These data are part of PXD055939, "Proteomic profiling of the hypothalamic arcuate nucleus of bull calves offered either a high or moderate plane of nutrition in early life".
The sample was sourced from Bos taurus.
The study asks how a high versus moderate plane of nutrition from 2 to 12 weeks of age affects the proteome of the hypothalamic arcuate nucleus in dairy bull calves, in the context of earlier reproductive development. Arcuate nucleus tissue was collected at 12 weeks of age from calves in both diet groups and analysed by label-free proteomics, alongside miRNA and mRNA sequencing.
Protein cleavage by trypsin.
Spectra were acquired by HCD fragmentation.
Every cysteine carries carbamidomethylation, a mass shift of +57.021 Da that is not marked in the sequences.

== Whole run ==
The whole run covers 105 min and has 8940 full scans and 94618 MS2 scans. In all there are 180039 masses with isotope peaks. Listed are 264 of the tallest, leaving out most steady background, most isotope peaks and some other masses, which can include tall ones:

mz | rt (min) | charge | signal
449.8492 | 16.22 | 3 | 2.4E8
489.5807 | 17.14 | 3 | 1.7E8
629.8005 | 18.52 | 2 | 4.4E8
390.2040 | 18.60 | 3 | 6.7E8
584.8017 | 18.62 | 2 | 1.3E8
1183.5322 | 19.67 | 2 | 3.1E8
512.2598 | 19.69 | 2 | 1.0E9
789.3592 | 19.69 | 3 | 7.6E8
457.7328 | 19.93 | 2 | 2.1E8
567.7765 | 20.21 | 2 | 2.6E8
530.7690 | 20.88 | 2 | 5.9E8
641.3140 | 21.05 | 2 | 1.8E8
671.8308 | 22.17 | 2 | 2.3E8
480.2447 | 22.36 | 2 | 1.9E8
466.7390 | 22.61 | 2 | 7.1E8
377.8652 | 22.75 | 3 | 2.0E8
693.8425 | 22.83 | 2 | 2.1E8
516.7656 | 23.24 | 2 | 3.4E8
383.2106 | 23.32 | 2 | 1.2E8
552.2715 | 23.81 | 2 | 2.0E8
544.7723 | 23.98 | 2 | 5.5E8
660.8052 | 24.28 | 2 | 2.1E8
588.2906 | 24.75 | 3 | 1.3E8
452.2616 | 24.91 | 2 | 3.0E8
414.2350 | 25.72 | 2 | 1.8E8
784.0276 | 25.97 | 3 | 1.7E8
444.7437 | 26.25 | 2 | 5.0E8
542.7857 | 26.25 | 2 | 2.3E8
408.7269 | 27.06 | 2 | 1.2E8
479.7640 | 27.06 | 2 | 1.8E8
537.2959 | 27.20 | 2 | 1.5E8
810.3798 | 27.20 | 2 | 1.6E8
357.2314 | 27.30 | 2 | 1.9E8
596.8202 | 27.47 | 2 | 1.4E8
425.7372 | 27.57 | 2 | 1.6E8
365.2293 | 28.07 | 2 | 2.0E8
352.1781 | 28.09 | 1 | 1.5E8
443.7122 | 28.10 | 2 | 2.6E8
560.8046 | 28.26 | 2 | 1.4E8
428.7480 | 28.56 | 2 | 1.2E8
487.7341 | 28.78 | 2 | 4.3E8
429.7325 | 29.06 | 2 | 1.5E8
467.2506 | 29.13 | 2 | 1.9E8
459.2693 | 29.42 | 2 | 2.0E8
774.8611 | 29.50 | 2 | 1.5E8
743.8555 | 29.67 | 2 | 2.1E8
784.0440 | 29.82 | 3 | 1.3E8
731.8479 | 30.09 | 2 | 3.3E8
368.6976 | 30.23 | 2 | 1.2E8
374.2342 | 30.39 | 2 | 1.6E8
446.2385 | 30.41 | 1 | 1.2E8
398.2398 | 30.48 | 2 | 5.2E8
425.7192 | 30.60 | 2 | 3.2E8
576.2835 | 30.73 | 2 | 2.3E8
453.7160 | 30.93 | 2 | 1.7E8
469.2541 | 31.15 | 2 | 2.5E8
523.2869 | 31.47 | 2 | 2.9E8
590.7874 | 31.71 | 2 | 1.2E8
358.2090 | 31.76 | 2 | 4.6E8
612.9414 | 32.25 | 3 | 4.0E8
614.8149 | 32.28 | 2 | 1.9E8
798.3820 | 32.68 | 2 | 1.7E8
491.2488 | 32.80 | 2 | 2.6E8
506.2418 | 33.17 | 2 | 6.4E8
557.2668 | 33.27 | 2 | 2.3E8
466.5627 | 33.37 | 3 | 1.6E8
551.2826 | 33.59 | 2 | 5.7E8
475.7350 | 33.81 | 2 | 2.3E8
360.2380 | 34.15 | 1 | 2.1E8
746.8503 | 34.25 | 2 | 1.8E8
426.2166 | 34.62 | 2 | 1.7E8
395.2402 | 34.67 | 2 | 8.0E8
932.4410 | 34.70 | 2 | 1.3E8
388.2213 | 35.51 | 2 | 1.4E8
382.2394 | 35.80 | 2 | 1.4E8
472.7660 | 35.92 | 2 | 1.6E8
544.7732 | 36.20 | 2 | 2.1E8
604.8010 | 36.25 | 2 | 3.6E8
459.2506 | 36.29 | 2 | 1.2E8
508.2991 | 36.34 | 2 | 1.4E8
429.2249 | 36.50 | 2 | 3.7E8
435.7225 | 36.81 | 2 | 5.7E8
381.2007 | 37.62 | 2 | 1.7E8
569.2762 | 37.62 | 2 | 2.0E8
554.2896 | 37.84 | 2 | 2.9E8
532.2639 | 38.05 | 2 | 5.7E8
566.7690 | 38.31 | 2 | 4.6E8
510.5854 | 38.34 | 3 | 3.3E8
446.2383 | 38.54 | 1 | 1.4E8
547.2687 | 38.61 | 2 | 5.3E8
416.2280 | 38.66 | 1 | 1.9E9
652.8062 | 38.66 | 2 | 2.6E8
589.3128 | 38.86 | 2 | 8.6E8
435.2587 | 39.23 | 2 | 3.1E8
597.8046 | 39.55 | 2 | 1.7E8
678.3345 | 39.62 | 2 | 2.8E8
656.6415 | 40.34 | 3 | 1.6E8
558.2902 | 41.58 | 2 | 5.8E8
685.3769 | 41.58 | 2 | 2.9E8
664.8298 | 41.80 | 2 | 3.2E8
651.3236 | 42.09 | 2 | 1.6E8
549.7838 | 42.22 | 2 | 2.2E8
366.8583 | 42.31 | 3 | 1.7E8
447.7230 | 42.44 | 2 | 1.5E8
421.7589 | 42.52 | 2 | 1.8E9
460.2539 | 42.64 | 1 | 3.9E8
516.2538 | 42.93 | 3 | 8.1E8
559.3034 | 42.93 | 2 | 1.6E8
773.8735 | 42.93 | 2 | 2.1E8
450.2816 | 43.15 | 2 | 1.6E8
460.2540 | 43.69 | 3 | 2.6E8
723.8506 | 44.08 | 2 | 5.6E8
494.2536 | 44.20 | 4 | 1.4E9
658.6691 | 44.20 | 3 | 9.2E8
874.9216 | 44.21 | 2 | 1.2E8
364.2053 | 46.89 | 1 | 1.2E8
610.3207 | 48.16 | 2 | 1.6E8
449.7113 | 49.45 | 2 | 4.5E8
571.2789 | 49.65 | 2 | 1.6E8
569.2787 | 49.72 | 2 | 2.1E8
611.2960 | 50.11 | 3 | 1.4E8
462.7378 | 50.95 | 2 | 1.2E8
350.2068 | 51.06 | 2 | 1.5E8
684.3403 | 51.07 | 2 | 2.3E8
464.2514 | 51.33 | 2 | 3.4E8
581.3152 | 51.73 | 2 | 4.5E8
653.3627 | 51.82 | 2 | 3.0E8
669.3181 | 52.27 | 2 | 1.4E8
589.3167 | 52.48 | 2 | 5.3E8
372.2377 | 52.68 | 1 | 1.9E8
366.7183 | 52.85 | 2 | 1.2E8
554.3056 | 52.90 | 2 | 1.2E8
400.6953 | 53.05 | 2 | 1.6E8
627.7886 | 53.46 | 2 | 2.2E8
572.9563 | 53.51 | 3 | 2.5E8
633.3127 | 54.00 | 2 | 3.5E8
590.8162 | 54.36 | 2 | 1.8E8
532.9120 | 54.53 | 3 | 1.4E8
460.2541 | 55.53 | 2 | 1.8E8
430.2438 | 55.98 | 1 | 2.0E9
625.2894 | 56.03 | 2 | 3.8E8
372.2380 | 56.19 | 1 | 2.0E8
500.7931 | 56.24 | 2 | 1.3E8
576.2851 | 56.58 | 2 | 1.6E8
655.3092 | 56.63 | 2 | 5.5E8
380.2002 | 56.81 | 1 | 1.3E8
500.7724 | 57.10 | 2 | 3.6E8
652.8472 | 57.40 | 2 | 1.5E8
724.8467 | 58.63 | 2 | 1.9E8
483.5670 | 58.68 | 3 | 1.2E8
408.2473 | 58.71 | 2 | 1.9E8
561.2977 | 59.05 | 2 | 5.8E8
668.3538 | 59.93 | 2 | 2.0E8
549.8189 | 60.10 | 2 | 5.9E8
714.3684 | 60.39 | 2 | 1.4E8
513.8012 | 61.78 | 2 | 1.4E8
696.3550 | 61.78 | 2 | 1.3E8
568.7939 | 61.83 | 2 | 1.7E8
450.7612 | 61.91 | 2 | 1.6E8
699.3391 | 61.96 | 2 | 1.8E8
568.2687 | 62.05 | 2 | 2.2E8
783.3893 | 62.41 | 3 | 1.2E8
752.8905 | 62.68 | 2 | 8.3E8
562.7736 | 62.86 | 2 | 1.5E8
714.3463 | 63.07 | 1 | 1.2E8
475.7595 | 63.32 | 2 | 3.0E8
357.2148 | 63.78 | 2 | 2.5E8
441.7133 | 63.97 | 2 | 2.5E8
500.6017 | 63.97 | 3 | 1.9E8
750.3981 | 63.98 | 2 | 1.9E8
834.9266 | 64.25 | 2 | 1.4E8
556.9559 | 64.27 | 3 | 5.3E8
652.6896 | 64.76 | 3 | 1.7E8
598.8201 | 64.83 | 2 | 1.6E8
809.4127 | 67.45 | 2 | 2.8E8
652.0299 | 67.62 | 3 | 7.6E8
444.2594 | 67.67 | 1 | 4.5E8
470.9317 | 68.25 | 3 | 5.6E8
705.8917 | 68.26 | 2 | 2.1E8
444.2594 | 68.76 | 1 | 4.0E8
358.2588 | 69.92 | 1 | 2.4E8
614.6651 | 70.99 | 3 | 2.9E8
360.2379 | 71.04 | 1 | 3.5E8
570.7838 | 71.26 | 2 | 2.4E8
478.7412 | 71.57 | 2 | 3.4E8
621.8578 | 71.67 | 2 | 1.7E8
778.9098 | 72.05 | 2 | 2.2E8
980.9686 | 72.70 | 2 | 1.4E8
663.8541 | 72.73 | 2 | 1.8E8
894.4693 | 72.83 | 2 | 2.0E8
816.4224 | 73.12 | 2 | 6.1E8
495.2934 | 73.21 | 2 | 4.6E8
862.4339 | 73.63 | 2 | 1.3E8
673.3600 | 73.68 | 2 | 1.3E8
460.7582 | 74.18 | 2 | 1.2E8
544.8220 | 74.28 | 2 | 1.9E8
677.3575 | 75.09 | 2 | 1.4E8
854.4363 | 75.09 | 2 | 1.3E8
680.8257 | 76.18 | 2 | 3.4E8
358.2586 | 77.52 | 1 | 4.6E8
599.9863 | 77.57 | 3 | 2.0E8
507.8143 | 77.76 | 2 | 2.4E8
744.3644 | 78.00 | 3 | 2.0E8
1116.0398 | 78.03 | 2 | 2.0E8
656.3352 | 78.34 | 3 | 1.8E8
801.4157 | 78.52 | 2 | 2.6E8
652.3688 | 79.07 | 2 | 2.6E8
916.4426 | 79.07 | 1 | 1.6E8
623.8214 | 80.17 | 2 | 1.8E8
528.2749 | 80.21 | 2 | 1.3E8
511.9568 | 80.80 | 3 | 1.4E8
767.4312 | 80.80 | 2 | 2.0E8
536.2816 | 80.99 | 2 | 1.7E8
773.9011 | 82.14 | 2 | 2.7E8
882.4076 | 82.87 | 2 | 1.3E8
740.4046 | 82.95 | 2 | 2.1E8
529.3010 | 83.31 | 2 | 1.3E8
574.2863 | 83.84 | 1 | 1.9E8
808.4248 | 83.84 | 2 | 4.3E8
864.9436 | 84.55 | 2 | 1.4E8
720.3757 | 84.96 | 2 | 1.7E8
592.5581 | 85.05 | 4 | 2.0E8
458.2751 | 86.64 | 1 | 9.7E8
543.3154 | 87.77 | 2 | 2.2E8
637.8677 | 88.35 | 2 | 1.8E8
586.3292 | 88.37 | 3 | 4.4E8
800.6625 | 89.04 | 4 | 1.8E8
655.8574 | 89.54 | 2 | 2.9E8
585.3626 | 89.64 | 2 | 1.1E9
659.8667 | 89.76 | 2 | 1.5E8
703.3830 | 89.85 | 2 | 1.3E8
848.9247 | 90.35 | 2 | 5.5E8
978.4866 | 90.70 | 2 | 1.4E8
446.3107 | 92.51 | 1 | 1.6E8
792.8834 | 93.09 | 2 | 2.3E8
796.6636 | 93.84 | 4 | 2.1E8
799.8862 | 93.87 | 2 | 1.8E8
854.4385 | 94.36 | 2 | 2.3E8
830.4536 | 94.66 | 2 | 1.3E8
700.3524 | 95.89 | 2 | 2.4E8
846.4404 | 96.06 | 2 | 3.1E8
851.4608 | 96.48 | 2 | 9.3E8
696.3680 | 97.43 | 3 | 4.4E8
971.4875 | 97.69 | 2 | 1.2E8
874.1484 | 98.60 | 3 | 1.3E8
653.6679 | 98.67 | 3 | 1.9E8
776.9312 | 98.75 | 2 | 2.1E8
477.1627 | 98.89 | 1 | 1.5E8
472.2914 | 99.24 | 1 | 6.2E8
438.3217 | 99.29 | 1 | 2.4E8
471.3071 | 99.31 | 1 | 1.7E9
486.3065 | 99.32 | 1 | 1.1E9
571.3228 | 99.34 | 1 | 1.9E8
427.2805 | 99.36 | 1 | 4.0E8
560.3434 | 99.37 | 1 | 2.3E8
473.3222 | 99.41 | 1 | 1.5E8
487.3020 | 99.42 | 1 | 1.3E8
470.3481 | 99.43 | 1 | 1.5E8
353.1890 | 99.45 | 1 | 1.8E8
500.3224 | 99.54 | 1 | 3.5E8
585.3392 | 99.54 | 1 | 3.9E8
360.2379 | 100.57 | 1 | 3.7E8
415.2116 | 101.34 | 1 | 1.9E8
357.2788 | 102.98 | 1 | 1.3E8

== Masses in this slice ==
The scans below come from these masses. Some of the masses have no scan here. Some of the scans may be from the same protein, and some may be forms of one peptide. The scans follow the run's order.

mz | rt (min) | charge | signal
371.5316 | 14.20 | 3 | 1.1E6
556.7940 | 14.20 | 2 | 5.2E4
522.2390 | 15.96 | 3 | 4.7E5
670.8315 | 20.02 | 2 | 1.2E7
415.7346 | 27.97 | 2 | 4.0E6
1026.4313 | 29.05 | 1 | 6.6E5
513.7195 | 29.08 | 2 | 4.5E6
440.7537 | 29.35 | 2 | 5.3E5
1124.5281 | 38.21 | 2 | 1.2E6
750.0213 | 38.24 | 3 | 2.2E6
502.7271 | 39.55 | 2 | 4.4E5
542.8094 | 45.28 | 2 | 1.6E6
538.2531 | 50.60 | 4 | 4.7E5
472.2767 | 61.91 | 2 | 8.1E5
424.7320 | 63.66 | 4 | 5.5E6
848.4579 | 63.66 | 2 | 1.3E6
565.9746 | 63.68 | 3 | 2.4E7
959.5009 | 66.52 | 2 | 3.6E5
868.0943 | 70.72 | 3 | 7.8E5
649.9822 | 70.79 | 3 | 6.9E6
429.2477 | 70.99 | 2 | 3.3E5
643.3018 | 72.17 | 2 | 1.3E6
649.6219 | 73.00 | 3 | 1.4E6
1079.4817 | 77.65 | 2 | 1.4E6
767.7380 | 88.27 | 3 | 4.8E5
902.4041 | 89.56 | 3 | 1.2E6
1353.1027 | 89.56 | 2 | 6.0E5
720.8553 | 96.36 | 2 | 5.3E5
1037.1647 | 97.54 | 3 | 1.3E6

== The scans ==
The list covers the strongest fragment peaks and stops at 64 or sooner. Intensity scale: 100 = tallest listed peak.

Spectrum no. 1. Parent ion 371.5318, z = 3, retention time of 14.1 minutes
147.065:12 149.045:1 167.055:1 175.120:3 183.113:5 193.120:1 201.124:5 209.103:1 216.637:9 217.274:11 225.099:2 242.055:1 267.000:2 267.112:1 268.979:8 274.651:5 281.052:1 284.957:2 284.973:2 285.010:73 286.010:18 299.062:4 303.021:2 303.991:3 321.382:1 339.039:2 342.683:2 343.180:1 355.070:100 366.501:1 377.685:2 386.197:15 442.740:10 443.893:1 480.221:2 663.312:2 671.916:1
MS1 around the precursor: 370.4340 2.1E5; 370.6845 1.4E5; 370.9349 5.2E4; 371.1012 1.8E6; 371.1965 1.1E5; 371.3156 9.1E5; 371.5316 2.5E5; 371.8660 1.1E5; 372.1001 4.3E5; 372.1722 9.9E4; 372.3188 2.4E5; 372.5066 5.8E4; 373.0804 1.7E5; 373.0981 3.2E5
Putative peptide: EVISHDTRR 0.99
Source protein: NADH-cytochrome b5 reductase 3 (CYB5R3, P07514)
Explained peaks: y1 = 175.120, y3^2 = 216.637, y5^2 = 342.683, y6^2 = 386.197, y7^2 = 442.740, y6-NH3^2 = 377.685, b6-H2O = 663.312, a2 = 201.124

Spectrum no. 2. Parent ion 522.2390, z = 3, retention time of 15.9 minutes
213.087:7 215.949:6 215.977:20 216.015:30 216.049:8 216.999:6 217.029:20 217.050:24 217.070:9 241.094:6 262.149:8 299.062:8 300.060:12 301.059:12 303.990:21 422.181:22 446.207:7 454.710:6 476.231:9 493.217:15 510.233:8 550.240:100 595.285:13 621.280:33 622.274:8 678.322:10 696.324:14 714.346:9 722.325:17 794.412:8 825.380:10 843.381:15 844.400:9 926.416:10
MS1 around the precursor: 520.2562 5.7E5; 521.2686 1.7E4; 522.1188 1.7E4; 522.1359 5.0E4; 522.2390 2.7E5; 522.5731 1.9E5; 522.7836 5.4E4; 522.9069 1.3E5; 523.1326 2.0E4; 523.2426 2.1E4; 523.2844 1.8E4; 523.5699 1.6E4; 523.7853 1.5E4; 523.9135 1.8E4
Putative peptide: ETRPETETAGACSR 0.99
Source protein: Ubiquitin carboxyl-terminal hydrolase MINDY-1 (MINDY1, Q2KJ22)
Explained peaks: y2 = 262.149, y3 = 422.181, y4 = 493.217, y5 = 550.240, y6 = 621.280, y7 = 722.325, b6 = 714.346, b7 = 843.381, b2-H2O = 213.087, b5-H2O = 595.285, b6-H2O = 696.324, b7-H2O = 825.380, b8-H2O = 926.416

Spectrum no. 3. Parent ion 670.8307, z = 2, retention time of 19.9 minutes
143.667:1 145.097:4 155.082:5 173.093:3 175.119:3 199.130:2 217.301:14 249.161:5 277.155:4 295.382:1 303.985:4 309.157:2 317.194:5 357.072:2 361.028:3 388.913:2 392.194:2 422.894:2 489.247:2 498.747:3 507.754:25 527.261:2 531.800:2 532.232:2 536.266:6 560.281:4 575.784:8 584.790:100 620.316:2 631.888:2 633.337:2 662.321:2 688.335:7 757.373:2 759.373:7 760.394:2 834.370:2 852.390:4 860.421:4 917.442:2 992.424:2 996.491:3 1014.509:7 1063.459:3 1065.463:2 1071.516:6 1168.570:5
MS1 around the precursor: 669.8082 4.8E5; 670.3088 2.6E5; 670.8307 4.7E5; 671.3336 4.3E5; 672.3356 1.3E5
Putative peptide: TAPGPGTAQAGDAAR 0.99
Source protein: Synaptogyrin-3 (SYNGR3, A2VE58)
Explained peaks: y1 = 175.119, y3 = 317.194, y5 = 489.247, y6 = 560.281, y7 = 688.335, y8 = 759.373, y9 = 860.421, y10 = 917.442, y11 = 1014.509, y11^2 = 507.754, y12 = 1071.516, y12^2 = 536.266, y13 = 1168.570, y13^2 = 584.790, y14^2 = 620.316, b2 = 173.093, y11-H2O = 996.491, y11-H2O^2 = 498.747, y12-H2O^2 = 527.261, y13-H2O^2 = 575.784, b2-H2O = 155.082, b4-H2O = 309.157, a2 = 145.097, parent-NH3^2 = 662.321

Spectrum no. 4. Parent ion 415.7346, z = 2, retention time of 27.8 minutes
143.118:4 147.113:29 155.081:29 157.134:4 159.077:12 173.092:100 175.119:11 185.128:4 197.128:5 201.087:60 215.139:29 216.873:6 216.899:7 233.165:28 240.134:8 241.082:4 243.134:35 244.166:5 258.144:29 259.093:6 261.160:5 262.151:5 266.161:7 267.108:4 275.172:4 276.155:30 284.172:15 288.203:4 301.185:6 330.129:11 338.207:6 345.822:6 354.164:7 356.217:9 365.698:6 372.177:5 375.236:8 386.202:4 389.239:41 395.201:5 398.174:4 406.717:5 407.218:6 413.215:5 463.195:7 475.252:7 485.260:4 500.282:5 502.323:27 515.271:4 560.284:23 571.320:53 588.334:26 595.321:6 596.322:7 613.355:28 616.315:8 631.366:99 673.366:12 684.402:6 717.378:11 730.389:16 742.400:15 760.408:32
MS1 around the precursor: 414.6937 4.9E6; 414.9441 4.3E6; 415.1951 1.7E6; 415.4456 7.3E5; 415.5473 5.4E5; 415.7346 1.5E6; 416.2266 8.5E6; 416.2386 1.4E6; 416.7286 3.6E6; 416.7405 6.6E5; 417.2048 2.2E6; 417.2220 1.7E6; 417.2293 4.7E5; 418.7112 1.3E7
Putative peptide: LELAEQK 0.65
Source protein: PTPRF interacting protein alpha 2 (PPFIA2, A0AAA9TVS1), if the peptide is right
Explained peaks: y1 = 147.113, y2 = 275.172, y4 = 475.252, y5 = 588.334, y6 = 717.378, b2 = 243.134, b3 = 356.217, y2-NH3 = 258.144, y3-H2O = 386.202, b3-H2O = 338.207, a2 = 215.139, parent-NH3^2 = 407.218

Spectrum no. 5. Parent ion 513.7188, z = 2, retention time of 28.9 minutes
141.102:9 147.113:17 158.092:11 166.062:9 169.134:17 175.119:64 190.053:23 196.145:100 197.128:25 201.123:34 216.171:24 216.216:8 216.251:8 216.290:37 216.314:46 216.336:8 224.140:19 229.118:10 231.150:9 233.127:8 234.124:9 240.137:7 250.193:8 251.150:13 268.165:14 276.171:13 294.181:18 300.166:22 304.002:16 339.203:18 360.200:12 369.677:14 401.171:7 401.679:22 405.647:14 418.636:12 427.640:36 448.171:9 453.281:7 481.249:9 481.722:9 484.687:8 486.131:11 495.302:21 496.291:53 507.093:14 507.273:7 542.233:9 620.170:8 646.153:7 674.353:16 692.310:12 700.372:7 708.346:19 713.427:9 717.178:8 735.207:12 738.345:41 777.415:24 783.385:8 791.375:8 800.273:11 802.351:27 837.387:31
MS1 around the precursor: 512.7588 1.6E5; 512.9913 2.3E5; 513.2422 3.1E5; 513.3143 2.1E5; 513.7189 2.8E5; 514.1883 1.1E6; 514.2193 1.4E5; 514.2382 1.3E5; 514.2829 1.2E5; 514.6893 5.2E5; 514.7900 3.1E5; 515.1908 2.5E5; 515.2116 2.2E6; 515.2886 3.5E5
Putative peptide: [+42.0106]-M[+15.9949]EGGSFGAGR 0.90
Source protein: Synaptogyrin-3 (SYNGR3, A2VE58)
Explained peaks: y1 = 175.119, y4 = 360.200, y5 = 507.273, y8 = 708.346, y9 = 837.387, b1 = 190.053, y1-NH3 = 158.092, parent-CH4SO^2 = 481.722

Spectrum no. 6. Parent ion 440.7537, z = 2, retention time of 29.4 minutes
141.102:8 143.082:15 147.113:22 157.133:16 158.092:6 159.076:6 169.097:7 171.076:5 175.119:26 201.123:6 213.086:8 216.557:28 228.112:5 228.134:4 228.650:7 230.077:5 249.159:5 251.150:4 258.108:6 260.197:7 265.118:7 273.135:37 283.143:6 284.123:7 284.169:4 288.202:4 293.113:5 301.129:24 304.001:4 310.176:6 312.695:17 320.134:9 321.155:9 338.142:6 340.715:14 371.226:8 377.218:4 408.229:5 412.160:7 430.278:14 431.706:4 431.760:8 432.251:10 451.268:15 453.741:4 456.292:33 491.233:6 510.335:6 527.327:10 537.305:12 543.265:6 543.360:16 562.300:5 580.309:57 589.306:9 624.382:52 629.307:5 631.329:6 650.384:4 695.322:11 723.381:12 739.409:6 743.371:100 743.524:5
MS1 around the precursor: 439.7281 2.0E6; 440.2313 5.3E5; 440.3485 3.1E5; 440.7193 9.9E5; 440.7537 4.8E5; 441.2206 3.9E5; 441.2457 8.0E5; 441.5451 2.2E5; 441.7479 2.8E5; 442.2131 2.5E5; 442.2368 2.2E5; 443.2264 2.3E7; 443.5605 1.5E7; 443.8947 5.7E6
Putative peptide: EAHLAALR 0.75
Source protein: Stathmin-3 (STMN3, A4IFK9), if the peptide is right
Explained peaks: y1 = 175.119, y2 = 288.202, y4 = 430.278, y5 = 543.360, y6^2 = 340.715, b3 = 338.142, y1-NH3 = 158.092, b3-H2O = 320.134

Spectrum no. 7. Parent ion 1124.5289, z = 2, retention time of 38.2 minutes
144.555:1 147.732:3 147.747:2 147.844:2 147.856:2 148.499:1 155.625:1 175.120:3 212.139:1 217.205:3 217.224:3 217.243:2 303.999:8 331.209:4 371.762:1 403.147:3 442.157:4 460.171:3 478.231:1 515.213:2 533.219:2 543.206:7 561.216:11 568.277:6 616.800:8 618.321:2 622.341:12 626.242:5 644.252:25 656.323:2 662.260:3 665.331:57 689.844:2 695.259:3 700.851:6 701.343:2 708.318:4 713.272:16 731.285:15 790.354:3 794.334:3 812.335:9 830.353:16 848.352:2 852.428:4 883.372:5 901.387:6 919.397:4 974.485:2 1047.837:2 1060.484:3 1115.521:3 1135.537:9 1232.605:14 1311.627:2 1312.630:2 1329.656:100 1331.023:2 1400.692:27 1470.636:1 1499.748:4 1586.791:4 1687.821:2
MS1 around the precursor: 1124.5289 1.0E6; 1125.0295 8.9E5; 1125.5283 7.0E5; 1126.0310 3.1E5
Putative peptide: [+42.0106]-SGDTGTTSVAPPPGETEPGHGVR 0.99
Source protein: Migration and invasion enhancer 1 (MIEN1, Q148C8)
Explained peaks: y1 = 175.120, y3 = 331.209, y6 = 622.341, y8 = 852.428, y11 = 1135.537, y11^2 = 568.277, y12 = 1232.605, y12^2 = 616.800, y13 = 1329.656, y13^2 = 665.331, y14 = 1400.692, y14^2 = 700.851, y15 = 1499.748, y16 = 1586.791, y17 = 1687.821, b4 = 403.147, b5 = 460.171, b6 = 561.216, b7 = 662.260, b9 = 848.352, b10 = 919.397, y13-H2O = 1311.627, y13-NH3 = 1312.630, y13-H2O^2 = 656.323, b5-H2O = 442.157, b6-H2O = 543.206, b7-H2O = 644.252, b8-H2O = 731.285, b9-H2O = 830.353, b10-H2O = 901.387, a6 = 533.219, parent-H2O^2 = 1115.521, internal-PPPGE = 478.231

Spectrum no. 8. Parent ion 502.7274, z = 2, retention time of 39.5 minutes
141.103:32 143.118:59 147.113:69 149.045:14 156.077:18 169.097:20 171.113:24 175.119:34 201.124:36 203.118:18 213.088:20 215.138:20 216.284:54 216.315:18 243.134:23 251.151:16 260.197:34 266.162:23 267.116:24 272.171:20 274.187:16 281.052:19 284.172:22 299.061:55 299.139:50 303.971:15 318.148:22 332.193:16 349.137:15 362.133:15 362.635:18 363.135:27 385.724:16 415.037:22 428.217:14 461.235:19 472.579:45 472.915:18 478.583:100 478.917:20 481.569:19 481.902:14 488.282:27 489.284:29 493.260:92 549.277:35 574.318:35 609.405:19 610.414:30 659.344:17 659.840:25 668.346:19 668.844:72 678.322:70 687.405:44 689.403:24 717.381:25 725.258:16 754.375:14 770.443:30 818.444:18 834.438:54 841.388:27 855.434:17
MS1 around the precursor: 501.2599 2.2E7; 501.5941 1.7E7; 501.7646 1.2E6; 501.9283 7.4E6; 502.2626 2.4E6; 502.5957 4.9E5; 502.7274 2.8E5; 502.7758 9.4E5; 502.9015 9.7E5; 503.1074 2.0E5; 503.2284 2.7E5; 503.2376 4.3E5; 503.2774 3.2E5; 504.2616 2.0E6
Putative peptide: YYESWTR 0.90
Source protein: BAALC binder of MAP3K1 and KLF4 (BAALC, A4FV43)
Explained peaks: y1 = 175.119, y4 = 549.277, y5 = 678.322, y6 = 841.388, a2 = 299.139
Probably mixed in: AVM[+15.9949]LLEGQK [z=2] - y1 = 147.113, b2 = 171.113, b3 = 318.148, y3 = 332.193, y4 = 461.235, y5 = 574.318, y6 = 687.405, y7 = 834.438

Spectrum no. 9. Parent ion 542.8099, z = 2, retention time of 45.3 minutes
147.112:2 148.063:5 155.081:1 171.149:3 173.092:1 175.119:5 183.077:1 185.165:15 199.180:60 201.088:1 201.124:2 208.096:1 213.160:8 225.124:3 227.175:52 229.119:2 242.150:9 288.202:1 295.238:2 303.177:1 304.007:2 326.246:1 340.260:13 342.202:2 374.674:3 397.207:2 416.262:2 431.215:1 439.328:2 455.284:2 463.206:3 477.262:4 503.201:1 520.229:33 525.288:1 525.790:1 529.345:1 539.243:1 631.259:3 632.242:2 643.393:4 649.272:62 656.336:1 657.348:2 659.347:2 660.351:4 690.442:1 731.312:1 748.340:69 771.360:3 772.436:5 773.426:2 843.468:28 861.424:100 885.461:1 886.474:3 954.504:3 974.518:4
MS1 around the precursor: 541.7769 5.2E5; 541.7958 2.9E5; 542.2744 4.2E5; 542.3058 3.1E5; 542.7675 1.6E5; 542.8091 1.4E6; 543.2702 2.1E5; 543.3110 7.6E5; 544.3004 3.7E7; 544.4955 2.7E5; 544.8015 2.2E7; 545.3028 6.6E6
Putative peptide: LQAENLQIR 0.90
Source protein: GIT ArfGAP 1 (GIT1, A0A3Q1M7Q3)
Explained peaks: y1 = 175.119, y2 = 288.202, y3 = 416.262, y4 = 529.345, y5 = 643.393, y6 = 772.436, y7 = 843.468, b2 = 242.150, y8-NH3 = 954.504, y8-H2O^2 = 477.262, b2-NH3 = 225.124, b5-NH3 = 539.243

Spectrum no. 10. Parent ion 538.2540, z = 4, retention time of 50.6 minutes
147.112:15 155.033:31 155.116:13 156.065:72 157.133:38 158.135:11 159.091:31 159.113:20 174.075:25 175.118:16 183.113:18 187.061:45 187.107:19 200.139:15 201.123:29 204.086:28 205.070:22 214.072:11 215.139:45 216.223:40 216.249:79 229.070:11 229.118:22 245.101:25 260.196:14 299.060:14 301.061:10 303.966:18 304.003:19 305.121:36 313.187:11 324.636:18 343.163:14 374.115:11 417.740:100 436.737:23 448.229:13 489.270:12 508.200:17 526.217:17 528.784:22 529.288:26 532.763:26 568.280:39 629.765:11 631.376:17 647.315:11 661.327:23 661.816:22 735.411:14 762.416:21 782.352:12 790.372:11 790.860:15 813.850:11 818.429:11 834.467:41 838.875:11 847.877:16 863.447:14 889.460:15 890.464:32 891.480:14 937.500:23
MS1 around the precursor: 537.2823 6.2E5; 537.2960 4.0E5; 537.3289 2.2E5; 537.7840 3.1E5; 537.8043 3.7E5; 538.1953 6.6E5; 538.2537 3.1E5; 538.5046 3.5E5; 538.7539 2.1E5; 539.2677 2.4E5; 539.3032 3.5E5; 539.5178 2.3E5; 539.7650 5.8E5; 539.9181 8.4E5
Putative peptide: LDNLDEEWATEHAHQVSR 0.99
Source protein: Protein odr-4 homolog (ODR4, F1N582)
Explained peaks: y1 = 175.118, y4 = 489.270, y9^2 = 532.763, y10^2 = 568.280, y11^2 = 661.327, y13^2 = 790.372, y14^2 = 847.877, b2 = 229.118, b3 = 343.163, y14-H2O^2 = 838.875, a2 = 201.123, immonium W = 159.091

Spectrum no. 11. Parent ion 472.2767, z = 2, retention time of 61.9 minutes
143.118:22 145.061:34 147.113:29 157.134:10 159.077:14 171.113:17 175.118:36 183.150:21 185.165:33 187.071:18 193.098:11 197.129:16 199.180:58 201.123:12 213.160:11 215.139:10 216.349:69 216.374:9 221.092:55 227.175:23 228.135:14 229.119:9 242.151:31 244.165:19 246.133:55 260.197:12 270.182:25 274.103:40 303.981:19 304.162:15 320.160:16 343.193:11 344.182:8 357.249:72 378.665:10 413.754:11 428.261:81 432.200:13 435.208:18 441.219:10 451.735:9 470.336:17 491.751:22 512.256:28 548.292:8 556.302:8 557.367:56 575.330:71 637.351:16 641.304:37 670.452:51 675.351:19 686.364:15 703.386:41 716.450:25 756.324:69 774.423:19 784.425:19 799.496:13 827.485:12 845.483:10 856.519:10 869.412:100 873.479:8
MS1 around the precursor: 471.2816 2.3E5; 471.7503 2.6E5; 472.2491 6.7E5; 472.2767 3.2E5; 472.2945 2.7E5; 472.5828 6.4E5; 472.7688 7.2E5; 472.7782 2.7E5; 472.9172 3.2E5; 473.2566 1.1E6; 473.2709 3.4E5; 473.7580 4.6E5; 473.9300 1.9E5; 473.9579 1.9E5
Putative peptide: SGEISLPIK 0.99
Source protein: Myocardin related transcription factor B (MRTFB, A0A3Q1MAN2)
Explained peaks: y1 = 147.113, y2 = 260.197, y3 = 357.249, y4 = 470.336, y5 = 557.367, y6 = 670.452, y7 = 799.496, y8 = 856.519, b2 = 145.061, b3 = 274.103, y5-H2O^2 = 270.182
Probably mixed in: YGVIILDEAHER [z=3] - y1 = 175.118, b2 = 221.092, y2 = 304.162, b3 = 320.160, y3 = 441.219, y4 = 512.256, y5 = 641.304, y6 = 756.324, y7 = 869.412

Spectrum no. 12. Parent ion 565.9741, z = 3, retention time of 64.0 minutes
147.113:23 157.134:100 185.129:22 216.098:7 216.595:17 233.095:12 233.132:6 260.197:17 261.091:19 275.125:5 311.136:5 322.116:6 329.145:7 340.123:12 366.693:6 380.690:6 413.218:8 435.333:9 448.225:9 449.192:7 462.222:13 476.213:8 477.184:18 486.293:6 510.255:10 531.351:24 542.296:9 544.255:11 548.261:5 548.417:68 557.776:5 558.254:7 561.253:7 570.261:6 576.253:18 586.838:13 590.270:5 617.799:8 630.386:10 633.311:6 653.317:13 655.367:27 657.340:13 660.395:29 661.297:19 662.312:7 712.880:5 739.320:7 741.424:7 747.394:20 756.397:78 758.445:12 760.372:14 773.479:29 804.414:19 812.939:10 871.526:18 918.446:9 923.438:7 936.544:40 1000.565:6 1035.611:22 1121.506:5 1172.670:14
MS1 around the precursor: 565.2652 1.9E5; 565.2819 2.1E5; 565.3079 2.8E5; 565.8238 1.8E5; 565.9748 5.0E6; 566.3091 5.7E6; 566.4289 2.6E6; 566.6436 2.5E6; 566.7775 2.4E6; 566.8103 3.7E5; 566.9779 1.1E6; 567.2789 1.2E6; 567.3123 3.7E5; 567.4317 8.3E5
Putative peptide: ALSDHHVYLEGTLLK 0.90
Source protein: Fructose-bisphosphate aldolase (ALDOC, A0A3S5ZPB0)
Explained peaks: y1 = 147.113, y2 = 260.197, y5 = 531.351, y6 = 660.395, y7 = 773.479, y8 = 936.544, y9 = 1035.611, y10 = 1172.670, y10^2 = 586.838, y11^2 = 655.367, y12^2 = 712.880, y13^2 = 756.397, y14^2 = 812.939, y14^3 = 542.296, b2 = 185.129, b7 = 760.372, b7^2 = 380.690, b8 = 923.438, b8^2 = 462.222, y13-H2O^2 = 747.394, b12-H2O^2 = 653.317, a2 = 157.134, internal-HH = 275.125, internal-SDH-H2O = 322.116, internal-SDH = 340.123, internal-SDHH = 477.184

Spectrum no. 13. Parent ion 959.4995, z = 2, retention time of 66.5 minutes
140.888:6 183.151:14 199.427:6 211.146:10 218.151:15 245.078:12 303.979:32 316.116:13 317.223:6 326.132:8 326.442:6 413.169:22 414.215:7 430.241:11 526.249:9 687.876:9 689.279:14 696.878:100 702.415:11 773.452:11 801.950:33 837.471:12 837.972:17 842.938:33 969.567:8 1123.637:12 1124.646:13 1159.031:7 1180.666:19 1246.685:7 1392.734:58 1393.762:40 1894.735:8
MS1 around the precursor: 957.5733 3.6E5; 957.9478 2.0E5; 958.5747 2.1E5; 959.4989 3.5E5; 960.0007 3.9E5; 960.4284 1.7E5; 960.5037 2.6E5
Putative peptide: DEAPLPDGPGPVAGQSLVAK 0.99
Source protein: Myocardin related transcription factor B (MRTFB, A0A3Q1MAN2)
Explained peaks: y2 = 218.151, y3 = 317.223, y7 = 702.415, y8 = 773.452, y10 = 969.567, y12 = 1123.637, y13 = 1180.666, y15 = 1392.734, y15^2 = 696.878, y17^2 = 801.950, y18^2 = 837.471, b2 = 245.078, b3 = 316.116, b4 = 413.169, b5 = 526.249, y15-H2O^2 = 687.876, internal-PL-CO = 183.151, internal-PL = 211.146, y18^2 isotope = 837.972, y12 isotope = 1124.646

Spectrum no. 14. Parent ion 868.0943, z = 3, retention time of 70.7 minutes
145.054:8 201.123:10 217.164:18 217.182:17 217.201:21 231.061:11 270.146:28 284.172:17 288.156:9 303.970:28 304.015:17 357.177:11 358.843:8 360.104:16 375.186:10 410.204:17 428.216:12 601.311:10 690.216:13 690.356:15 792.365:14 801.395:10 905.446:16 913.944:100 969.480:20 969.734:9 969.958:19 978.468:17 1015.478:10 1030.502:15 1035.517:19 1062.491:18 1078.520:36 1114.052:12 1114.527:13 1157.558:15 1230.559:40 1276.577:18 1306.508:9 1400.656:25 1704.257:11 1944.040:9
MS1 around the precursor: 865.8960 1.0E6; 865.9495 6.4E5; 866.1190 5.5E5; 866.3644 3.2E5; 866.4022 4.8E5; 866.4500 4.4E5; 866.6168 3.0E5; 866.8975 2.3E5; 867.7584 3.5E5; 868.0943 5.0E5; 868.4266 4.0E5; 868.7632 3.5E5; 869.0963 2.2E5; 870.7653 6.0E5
Putative peptide: SSLSASLEPESLGLGSANSSQDSLHK via the M+1 peak 0.90
Source protein: PTPRF interacting protein alpha 2 (PPFIA2, A0AAA9TVS1)
Explained peaks: y2 = 284.172, y9 = 1015.478, y12 = 1230.559, y14 = 1400.656, y18^2 = 913.944, y19^2 = 978.468, y21^2 = 1078.520, y22^2 = 1114.052, y23^2 = 1157.558, b3 = 288.156, b4 = 375.186, y19-NH3^2 = 969.958, b3-H2O = 270.146, b4-H2O = 357.177, b5-H2O = 428.216, internal-SL = 201.123

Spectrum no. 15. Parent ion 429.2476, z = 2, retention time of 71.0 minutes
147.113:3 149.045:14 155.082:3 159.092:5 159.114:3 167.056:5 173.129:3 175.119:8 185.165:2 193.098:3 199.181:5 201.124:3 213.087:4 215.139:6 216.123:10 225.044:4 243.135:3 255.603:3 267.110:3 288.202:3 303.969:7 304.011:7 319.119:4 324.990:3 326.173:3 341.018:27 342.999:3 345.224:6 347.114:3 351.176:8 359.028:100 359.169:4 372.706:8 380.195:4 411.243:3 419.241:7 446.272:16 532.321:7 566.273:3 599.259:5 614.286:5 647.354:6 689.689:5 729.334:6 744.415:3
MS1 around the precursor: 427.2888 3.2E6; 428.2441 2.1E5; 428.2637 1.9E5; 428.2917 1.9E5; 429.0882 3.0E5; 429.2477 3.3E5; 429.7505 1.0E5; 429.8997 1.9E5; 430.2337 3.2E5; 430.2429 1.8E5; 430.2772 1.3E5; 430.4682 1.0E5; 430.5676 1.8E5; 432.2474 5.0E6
Putative peptide: LPDIPFR 0.90
Source protein: INTS8 protein (INTS8, A5PJS8)
Explained peaks: y1 = 175.119, y3 = 419.241, y4 = 532.321, y5 = 647.354, y6 = 744.415, y6^2 = 372.706, b3 = 326.173
Probably mixed in: LEHWYITGLR [z=3] - b2 = 243.135, y2 = 288.202, y3 = 345.224, b3 = 380.195, y4 = 446.272, b4 = 566.273, b5 = 729.334

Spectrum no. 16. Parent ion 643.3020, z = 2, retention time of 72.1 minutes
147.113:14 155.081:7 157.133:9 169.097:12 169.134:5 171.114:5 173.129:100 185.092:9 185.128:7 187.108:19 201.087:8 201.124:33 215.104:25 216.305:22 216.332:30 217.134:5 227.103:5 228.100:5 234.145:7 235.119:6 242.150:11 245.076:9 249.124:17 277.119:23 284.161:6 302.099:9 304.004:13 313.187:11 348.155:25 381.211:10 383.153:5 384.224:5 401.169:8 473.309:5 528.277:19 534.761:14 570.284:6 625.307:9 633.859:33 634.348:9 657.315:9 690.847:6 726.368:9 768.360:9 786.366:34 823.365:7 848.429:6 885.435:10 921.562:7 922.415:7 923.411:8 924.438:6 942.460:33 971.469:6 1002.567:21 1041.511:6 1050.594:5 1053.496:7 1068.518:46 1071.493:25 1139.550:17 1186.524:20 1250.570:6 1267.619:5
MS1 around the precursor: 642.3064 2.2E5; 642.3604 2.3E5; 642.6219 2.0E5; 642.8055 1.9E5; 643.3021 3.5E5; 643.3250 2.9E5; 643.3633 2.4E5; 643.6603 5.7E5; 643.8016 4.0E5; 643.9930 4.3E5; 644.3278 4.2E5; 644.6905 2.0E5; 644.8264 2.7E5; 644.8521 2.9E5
Putative peptide: VDEGVEEFFSK 0.99
Source protein: Capping protein regulator and myosin 1 linker 2 (CARMIL2, A0ABI0NVM9)
Explained peaks: y1 = 147.113, y2 = 234.145, y3 = 381.211, y4 = 528.277, y5 = 657.315, y6 = 786.366, y7 = 885.435, y8 = 942.460, y9 = 1071.493, y10 = 1186.524, b2 = 215.104, b4 = 401.169, y6-H2O = 768.360, y8-H2O = 924.438, y9-H2O = 1053.496, b4-H2O = 383.153, a2 = 187.108, internal-DEG = 302.099

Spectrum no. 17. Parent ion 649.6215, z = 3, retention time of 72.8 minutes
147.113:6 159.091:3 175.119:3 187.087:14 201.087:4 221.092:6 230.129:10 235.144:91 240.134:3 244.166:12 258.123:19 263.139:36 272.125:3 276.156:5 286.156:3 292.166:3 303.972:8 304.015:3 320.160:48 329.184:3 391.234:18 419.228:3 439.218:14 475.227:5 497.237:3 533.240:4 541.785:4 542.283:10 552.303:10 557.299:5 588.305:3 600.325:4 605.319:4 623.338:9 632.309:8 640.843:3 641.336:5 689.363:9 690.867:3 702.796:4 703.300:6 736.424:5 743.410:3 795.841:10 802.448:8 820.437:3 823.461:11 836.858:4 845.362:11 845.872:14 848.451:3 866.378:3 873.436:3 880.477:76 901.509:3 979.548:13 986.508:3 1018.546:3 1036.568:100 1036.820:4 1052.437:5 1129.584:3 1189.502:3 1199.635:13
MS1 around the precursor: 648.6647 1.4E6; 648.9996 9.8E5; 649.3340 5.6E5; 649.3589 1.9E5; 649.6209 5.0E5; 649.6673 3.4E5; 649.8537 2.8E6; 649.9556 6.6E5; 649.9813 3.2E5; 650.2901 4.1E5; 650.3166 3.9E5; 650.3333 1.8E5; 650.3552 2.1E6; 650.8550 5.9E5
Putative peptide: AWVWNTHADFADECPK 0.90
Source protein: Ran-specific GTPase-activating protein (RANBP1, Q3T0M7)
Explained peaks: y1 = 147.113, y2 = 244.166, y4 = 533.240, y7 = 866.378, y9 = 1052.437, y10 = 1189.502, y12^2 = 702.796, y13^2 = 795.841, y14^2 = 845.362, b2 = 258.123, y14-NH3^2 = 836.858, b8-NH3^2 = 475.227, a2 = 230.129, immonium W = 159.091, y12^2 isotope = 703.300

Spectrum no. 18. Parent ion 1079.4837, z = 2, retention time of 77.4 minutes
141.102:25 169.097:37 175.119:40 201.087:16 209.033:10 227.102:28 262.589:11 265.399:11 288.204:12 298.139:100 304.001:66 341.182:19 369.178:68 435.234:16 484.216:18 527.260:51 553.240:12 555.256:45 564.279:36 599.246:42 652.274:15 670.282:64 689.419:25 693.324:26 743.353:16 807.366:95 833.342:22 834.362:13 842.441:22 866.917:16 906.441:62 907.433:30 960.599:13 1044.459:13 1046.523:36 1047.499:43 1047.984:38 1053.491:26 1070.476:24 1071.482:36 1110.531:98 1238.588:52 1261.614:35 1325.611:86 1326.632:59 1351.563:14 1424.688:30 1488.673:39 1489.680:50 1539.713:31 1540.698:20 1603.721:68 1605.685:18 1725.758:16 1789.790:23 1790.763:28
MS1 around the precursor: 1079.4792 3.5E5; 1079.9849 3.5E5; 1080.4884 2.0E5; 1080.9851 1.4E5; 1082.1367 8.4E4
Putative peptide: APEAWDYSQGFVNEEM[+15.9949]IR 0.99
Source protein: NADH-cytochrome b5 reductase 3 (CYB5R3, P07514)
Explained peaks: y1 = 175.119, y2 = 288.204, y3 = 435.234, y4 = 564.279, y5 = 693.324, y6 = 807.366, y7 = 906.441, y8 = 1053.491, y9 = 1110.531, y10 = 1238.588, y11 = 1325.611, y12 = 1488.673, y13 = 1603.721, y14 = 1789.790, b2 = 169.097, b3 = 298.139, b4 = 369.178, b5 = 555.256, b6 = 670.282, b7 = 833.342, y7-CH4SO = 842.441, y9-CH4SO = 1046.523, y11-CH4SO = 1261.614, y12-CH4SO = 1424.688, y13-CH4SO = 1539.713, b6-H2O = 652.274, a2 = 141.102, a4 = 341.182, a5 = 527.260, parent-H2O^2 = 1070.476, internal-EA = 201.087, internal-PE = 227.102, internal-PEAW = 484.216, internal-PEAWD = 599.246, y12 isotope = 1489.680

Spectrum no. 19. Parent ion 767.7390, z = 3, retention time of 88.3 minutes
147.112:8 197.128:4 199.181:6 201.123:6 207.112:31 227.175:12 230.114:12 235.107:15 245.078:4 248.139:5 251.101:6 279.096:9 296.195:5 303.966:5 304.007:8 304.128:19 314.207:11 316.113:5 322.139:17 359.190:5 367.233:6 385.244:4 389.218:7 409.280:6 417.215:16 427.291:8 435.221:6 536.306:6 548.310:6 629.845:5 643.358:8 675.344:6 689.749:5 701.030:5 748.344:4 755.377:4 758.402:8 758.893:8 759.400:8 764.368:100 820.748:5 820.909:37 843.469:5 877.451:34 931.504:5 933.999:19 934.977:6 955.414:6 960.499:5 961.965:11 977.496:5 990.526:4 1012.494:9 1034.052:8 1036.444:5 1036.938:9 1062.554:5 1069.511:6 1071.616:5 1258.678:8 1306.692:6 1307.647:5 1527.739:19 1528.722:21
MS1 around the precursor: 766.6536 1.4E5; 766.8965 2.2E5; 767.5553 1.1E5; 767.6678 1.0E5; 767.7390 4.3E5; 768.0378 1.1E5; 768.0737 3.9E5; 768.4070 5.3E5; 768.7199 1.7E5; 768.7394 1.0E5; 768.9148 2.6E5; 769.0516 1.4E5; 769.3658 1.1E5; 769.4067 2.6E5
Putative peptide: AYSLILLPAEEEETVGARPDK 0.99
Source protein: Capping protein regulator and myosin 1 linker 2 (CARMIL2, A0ABI0NVM9)
Explained peaks: y1 = 147.112, y3 = 359.190, y6 = 643.358, y8 = 843.469, y14 = 1527.739, y14^2 = 764.368, y15^2 = 820.909, y16^2 = 877.451, y17^2 = 933.999, y18^2 = 990.526, y19^2 = 1034.052, b2 = 235.107, b3 = 322.139, b4 = 435.221, b5 = 548.310, b10 = 1071.616, y14-H2O^2 = 755.377, b3-H2O = 304.128, b4-H2O = 417.215, a2 = 207.112, internal-LI-CO = 199.181, internal-SL = 201.123, internal-LI = 227.175, internal-YS = 251.101, internal-SLI-H2O = 296.195, internal-SLI = 314.207, internal-SLIL = 427.291

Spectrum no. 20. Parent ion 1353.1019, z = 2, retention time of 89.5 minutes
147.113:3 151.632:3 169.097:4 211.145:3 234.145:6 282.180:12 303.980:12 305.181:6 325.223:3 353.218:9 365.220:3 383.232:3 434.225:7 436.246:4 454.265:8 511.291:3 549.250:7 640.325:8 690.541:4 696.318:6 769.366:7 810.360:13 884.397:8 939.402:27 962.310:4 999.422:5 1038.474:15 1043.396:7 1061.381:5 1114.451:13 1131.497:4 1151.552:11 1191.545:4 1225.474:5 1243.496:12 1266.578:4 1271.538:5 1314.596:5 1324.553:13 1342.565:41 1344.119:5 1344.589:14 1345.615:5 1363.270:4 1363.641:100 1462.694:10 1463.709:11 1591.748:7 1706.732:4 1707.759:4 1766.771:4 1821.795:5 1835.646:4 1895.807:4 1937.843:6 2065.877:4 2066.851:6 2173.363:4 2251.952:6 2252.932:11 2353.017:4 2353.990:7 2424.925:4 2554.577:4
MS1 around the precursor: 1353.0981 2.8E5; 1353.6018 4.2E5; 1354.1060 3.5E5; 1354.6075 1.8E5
Putative peptide: APLATGEEDDDEVPDLVENFDEASK 0.98
Source protein: Transcription factor BTF3 (BTF3, F6PWU2)
Explained peaks: y1 = 147.113, y2 = 234.145, y3 = 305.181, y4 = 434.225, y5 = 549.250, y6 = 696.318, y7 = 810.360, y8 = 939.402, y9 = 1038.474, y10 = 1151.552, y11 = 1266.578, y12 = 1363.641, y13 = 1462.694, y14 = 1591.748, y16 = 1821.795, y18 = 2065.877, y20 = 2251.952, b2 = 169.097, b3 = 282.180, b4 = 353.218, b5 = 454.265, b6 = 511.291, b7 = 640.325, b8 = 769.366, b9 = 884.397, b10 = 999.422, b11 = 1114.451, b12 = 1243.496, b13 = 1342.565, b17 = 1766.771, b18 = 1895.807, y12-H2O = 1345.615, b12-H2O = 1225.474, b13-H2O = 1324.553, a4 = 325.223, parent-NH3^2 = 1344.589, internal-PL = 211.145, y13 isotope = 1463.709

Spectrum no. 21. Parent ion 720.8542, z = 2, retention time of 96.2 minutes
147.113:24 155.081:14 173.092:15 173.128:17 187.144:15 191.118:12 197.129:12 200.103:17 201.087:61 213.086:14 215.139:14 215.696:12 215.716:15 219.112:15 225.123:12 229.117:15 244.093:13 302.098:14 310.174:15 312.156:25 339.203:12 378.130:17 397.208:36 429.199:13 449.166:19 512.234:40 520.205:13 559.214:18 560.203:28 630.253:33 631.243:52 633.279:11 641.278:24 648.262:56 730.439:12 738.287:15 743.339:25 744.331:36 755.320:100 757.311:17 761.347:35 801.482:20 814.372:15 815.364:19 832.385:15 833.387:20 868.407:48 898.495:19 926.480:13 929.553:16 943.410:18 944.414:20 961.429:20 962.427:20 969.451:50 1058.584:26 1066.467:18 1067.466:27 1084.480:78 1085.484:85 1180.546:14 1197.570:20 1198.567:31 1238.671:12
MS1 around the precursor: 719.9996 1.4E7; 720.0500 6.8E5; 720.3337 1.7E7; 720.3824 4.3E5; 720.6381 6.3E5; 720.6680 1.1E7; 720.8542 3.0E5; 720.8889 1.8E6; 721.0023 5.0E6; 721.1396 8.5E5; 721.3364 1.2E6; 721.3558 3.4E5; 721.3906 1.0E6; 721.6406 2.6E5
Putative peptide: none found
Part of the spectrum fits: QAFDDAIAELDTLNEDSYK [z=3] - y1 = 147.113, b2 = 200.103, y2 = 310.174, y3 = 397.208, y4 = 512.234, y5 = 641.278, b6 = 648.262, y6 = 755.320, b7 = 761.347, b8 = 832.385, y7 = 868.407, b9 = 961.429, y8 = 969.451, y9 = 1084.480, y10 = 1197.570

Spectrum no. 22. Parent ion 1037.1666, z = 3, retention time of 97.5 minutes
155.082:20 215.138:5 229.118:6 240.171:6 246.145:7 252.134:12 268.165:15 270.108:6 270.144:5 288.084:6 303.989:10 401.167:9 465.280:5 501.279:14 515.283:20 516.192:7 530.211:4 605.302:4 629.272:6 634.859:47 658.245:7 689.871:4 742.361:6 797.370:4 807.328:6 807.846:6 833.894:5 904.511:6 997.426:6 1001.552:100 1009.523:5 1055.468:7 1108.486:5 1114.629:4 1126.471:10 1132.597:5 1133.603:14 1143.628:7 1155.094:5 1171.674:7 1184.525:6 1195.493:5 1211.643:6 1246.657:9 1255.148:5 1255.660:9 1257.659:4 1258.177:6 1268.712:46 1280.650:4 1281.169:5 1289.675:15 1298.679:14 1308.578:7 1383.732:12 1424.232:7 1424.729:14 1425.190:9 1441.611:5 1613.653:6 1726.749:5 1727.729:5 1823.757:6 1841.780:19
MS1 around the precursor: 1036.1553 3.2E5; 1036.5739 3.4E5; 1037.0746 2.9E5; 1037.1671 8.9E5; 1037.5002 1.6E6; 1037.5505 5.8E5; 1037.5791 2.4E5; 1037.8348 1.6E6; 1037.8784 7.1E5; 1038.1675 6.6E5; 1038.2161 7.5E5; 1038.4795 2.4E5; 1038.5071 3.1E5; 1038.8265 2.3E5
Putative peptide: EEDFHPELESLDGDLDPGLPSTEDVILK 0.90
Source protein: GIT ArfGAP 1 (GIT1, A0A3Q1M7Q3)
Explained peaks: y8 = 904.511, y9 = 1001.552, y9^2 = 501.279, y10 = 1114.629, y11 = 1171.674, y12 = 1268.712, y12^2 = 634.859, y13 = 1383.732, b5 = 658.245, b8 = 997.426, b9 = 1126.471, b12 = 1441.611, b14 = 1613.653, b14^2 = 807.328, b15 = 1726.749, b16 = 1841.780, b10-H2O = 1195.493, b11-H2O = 1308.578, b16-H2O = 1823.757, internal-PG = 155.082, internal-LD = 229.118, internal-PGL = 268.165, internal-DPG = 270.108, internal-DGD = 288.084, internal-LDGD = 401.167, internal-PSTED = 530.211

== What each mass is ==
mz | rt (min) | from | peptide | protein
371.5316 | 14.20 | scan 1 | EVISHDTRR | CYB5R3
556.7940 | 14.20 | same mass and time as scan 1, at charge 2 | EVISHDTRR | CYB5R3
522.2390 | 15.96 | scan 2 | ETRPETETAGACSR | MINDY1
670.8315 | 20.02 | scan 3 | TAPGPGTAQAGDAAR | SYNGR3
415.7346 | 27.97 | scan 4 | LELAEQK (uncertain) | PPFIA2, if the peptide is right
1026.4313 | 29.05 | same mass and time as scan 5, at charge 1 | [+42.0106]-M[+15.9949]EGGSFGAGR | SYNGR3
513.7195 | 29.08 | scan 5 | [+42.0106]-M[+15.9949]EGGSFGAGR | SYNGR3
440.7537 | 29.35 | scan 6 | EAHLAALR (uncertain) | STMN3, if the peptide is right
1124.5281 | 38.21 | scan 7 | [+42.0106]-SGDTGTTSVAPPPGETEPGHGVR | MIEN1
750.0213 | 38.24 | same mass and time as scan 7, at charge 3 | [+42.0106]-SGDTGTTSVAPPPGETEPGHGVR | MIEN1
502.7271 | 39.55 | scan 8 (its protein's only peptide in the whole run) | YYESWTR | BAALC (rests on one peptide)
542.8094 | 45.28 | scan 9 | LQAENLQIR | GIT1
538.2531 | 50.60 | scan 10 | LDNLDEEWATEHAHQVSR | ODR4
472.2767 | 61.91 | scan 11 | SGEISLPIK | MRTFB
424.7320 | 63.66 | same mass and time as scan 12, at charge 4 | ALSDHHVYLEGTLLK | ALDOC
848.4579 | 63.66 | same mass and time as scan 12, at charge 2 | ALSDHHVYLEGTLLK | ALDOC
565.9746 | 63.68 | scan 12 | ALSDHHVYLEGTLLK | ALDOC
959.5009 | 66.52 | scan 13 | DEAPLPDGPGPVAGQSLVAK | MRTFB
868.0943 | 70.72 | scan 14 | SSLSASLEPESLGLGSANSSQDSLHK via the M+1 peak | PPFIA2
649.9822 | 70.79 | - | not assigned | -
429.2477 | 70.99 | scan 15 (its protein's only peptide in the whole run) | LPDIPFR | INTS8 (rests on one peptide)
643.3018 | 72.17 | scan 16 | VDEGVEEFFSK | CARMIL2
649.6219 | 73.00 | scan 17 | AWVWNTHADFADECPK | RANBP1
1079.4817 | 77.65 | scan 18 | APEAWDYSQGFVNEEM[+15.9949]IR | CYB5R3
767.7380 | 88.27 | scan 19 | AYSLILLPAEEEETVGARPDK | CARMIL2
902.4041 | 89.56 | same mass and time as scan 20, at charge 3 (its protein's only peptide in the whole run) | APLATGEEDDDEVPDLVENFDEASK | BTF3 (rests on one peptide)
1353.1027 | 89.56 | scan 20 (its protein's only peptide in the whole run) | APLATGEEDDDEVPDLVENFDEASK | BTF3 (rests on one peptide)
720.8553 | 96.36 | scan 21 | not assigned | -
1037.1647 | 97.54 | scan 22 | EEDFHPELESLDGDLDPGLPSTEDVILK | GIT1

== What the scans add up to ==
- Scans 1 and 18: 2 peptides of NADH-cytochrome b5 reductase 3 (CYB5R3, P07514). These scans cover residues 51-59 and 242-259 of its 301 residues.
- Scans 3 and 5: 2 peptides of Synaptogyrin-3 (SYNGR3, A2VE58). These scans cover residues 1-10 and 133-147 of its 229 residues.
- Scans 9 and 22: 2 peptides of GIT ArfGAP 1 (GIT1, A0A3Q1M7Q3). These scans cover residues 473-481 and 630-657 of its 770 residues.
- Scans 11 and 13: 2 peptides of Myocardin related transcription factor B (MRTFB, A0A3Q1MAN2). These scans cover residues 664-683 and 920-928 of its 1099 residues.
- Scans 16 and 19: 2 peptides of Capping protein regulator and myosin 1 linker 2 (CARMIL2, A0ABI0NVM9). These scans cover residues 1024-1034 and 1143-1163 of its 1406 residues.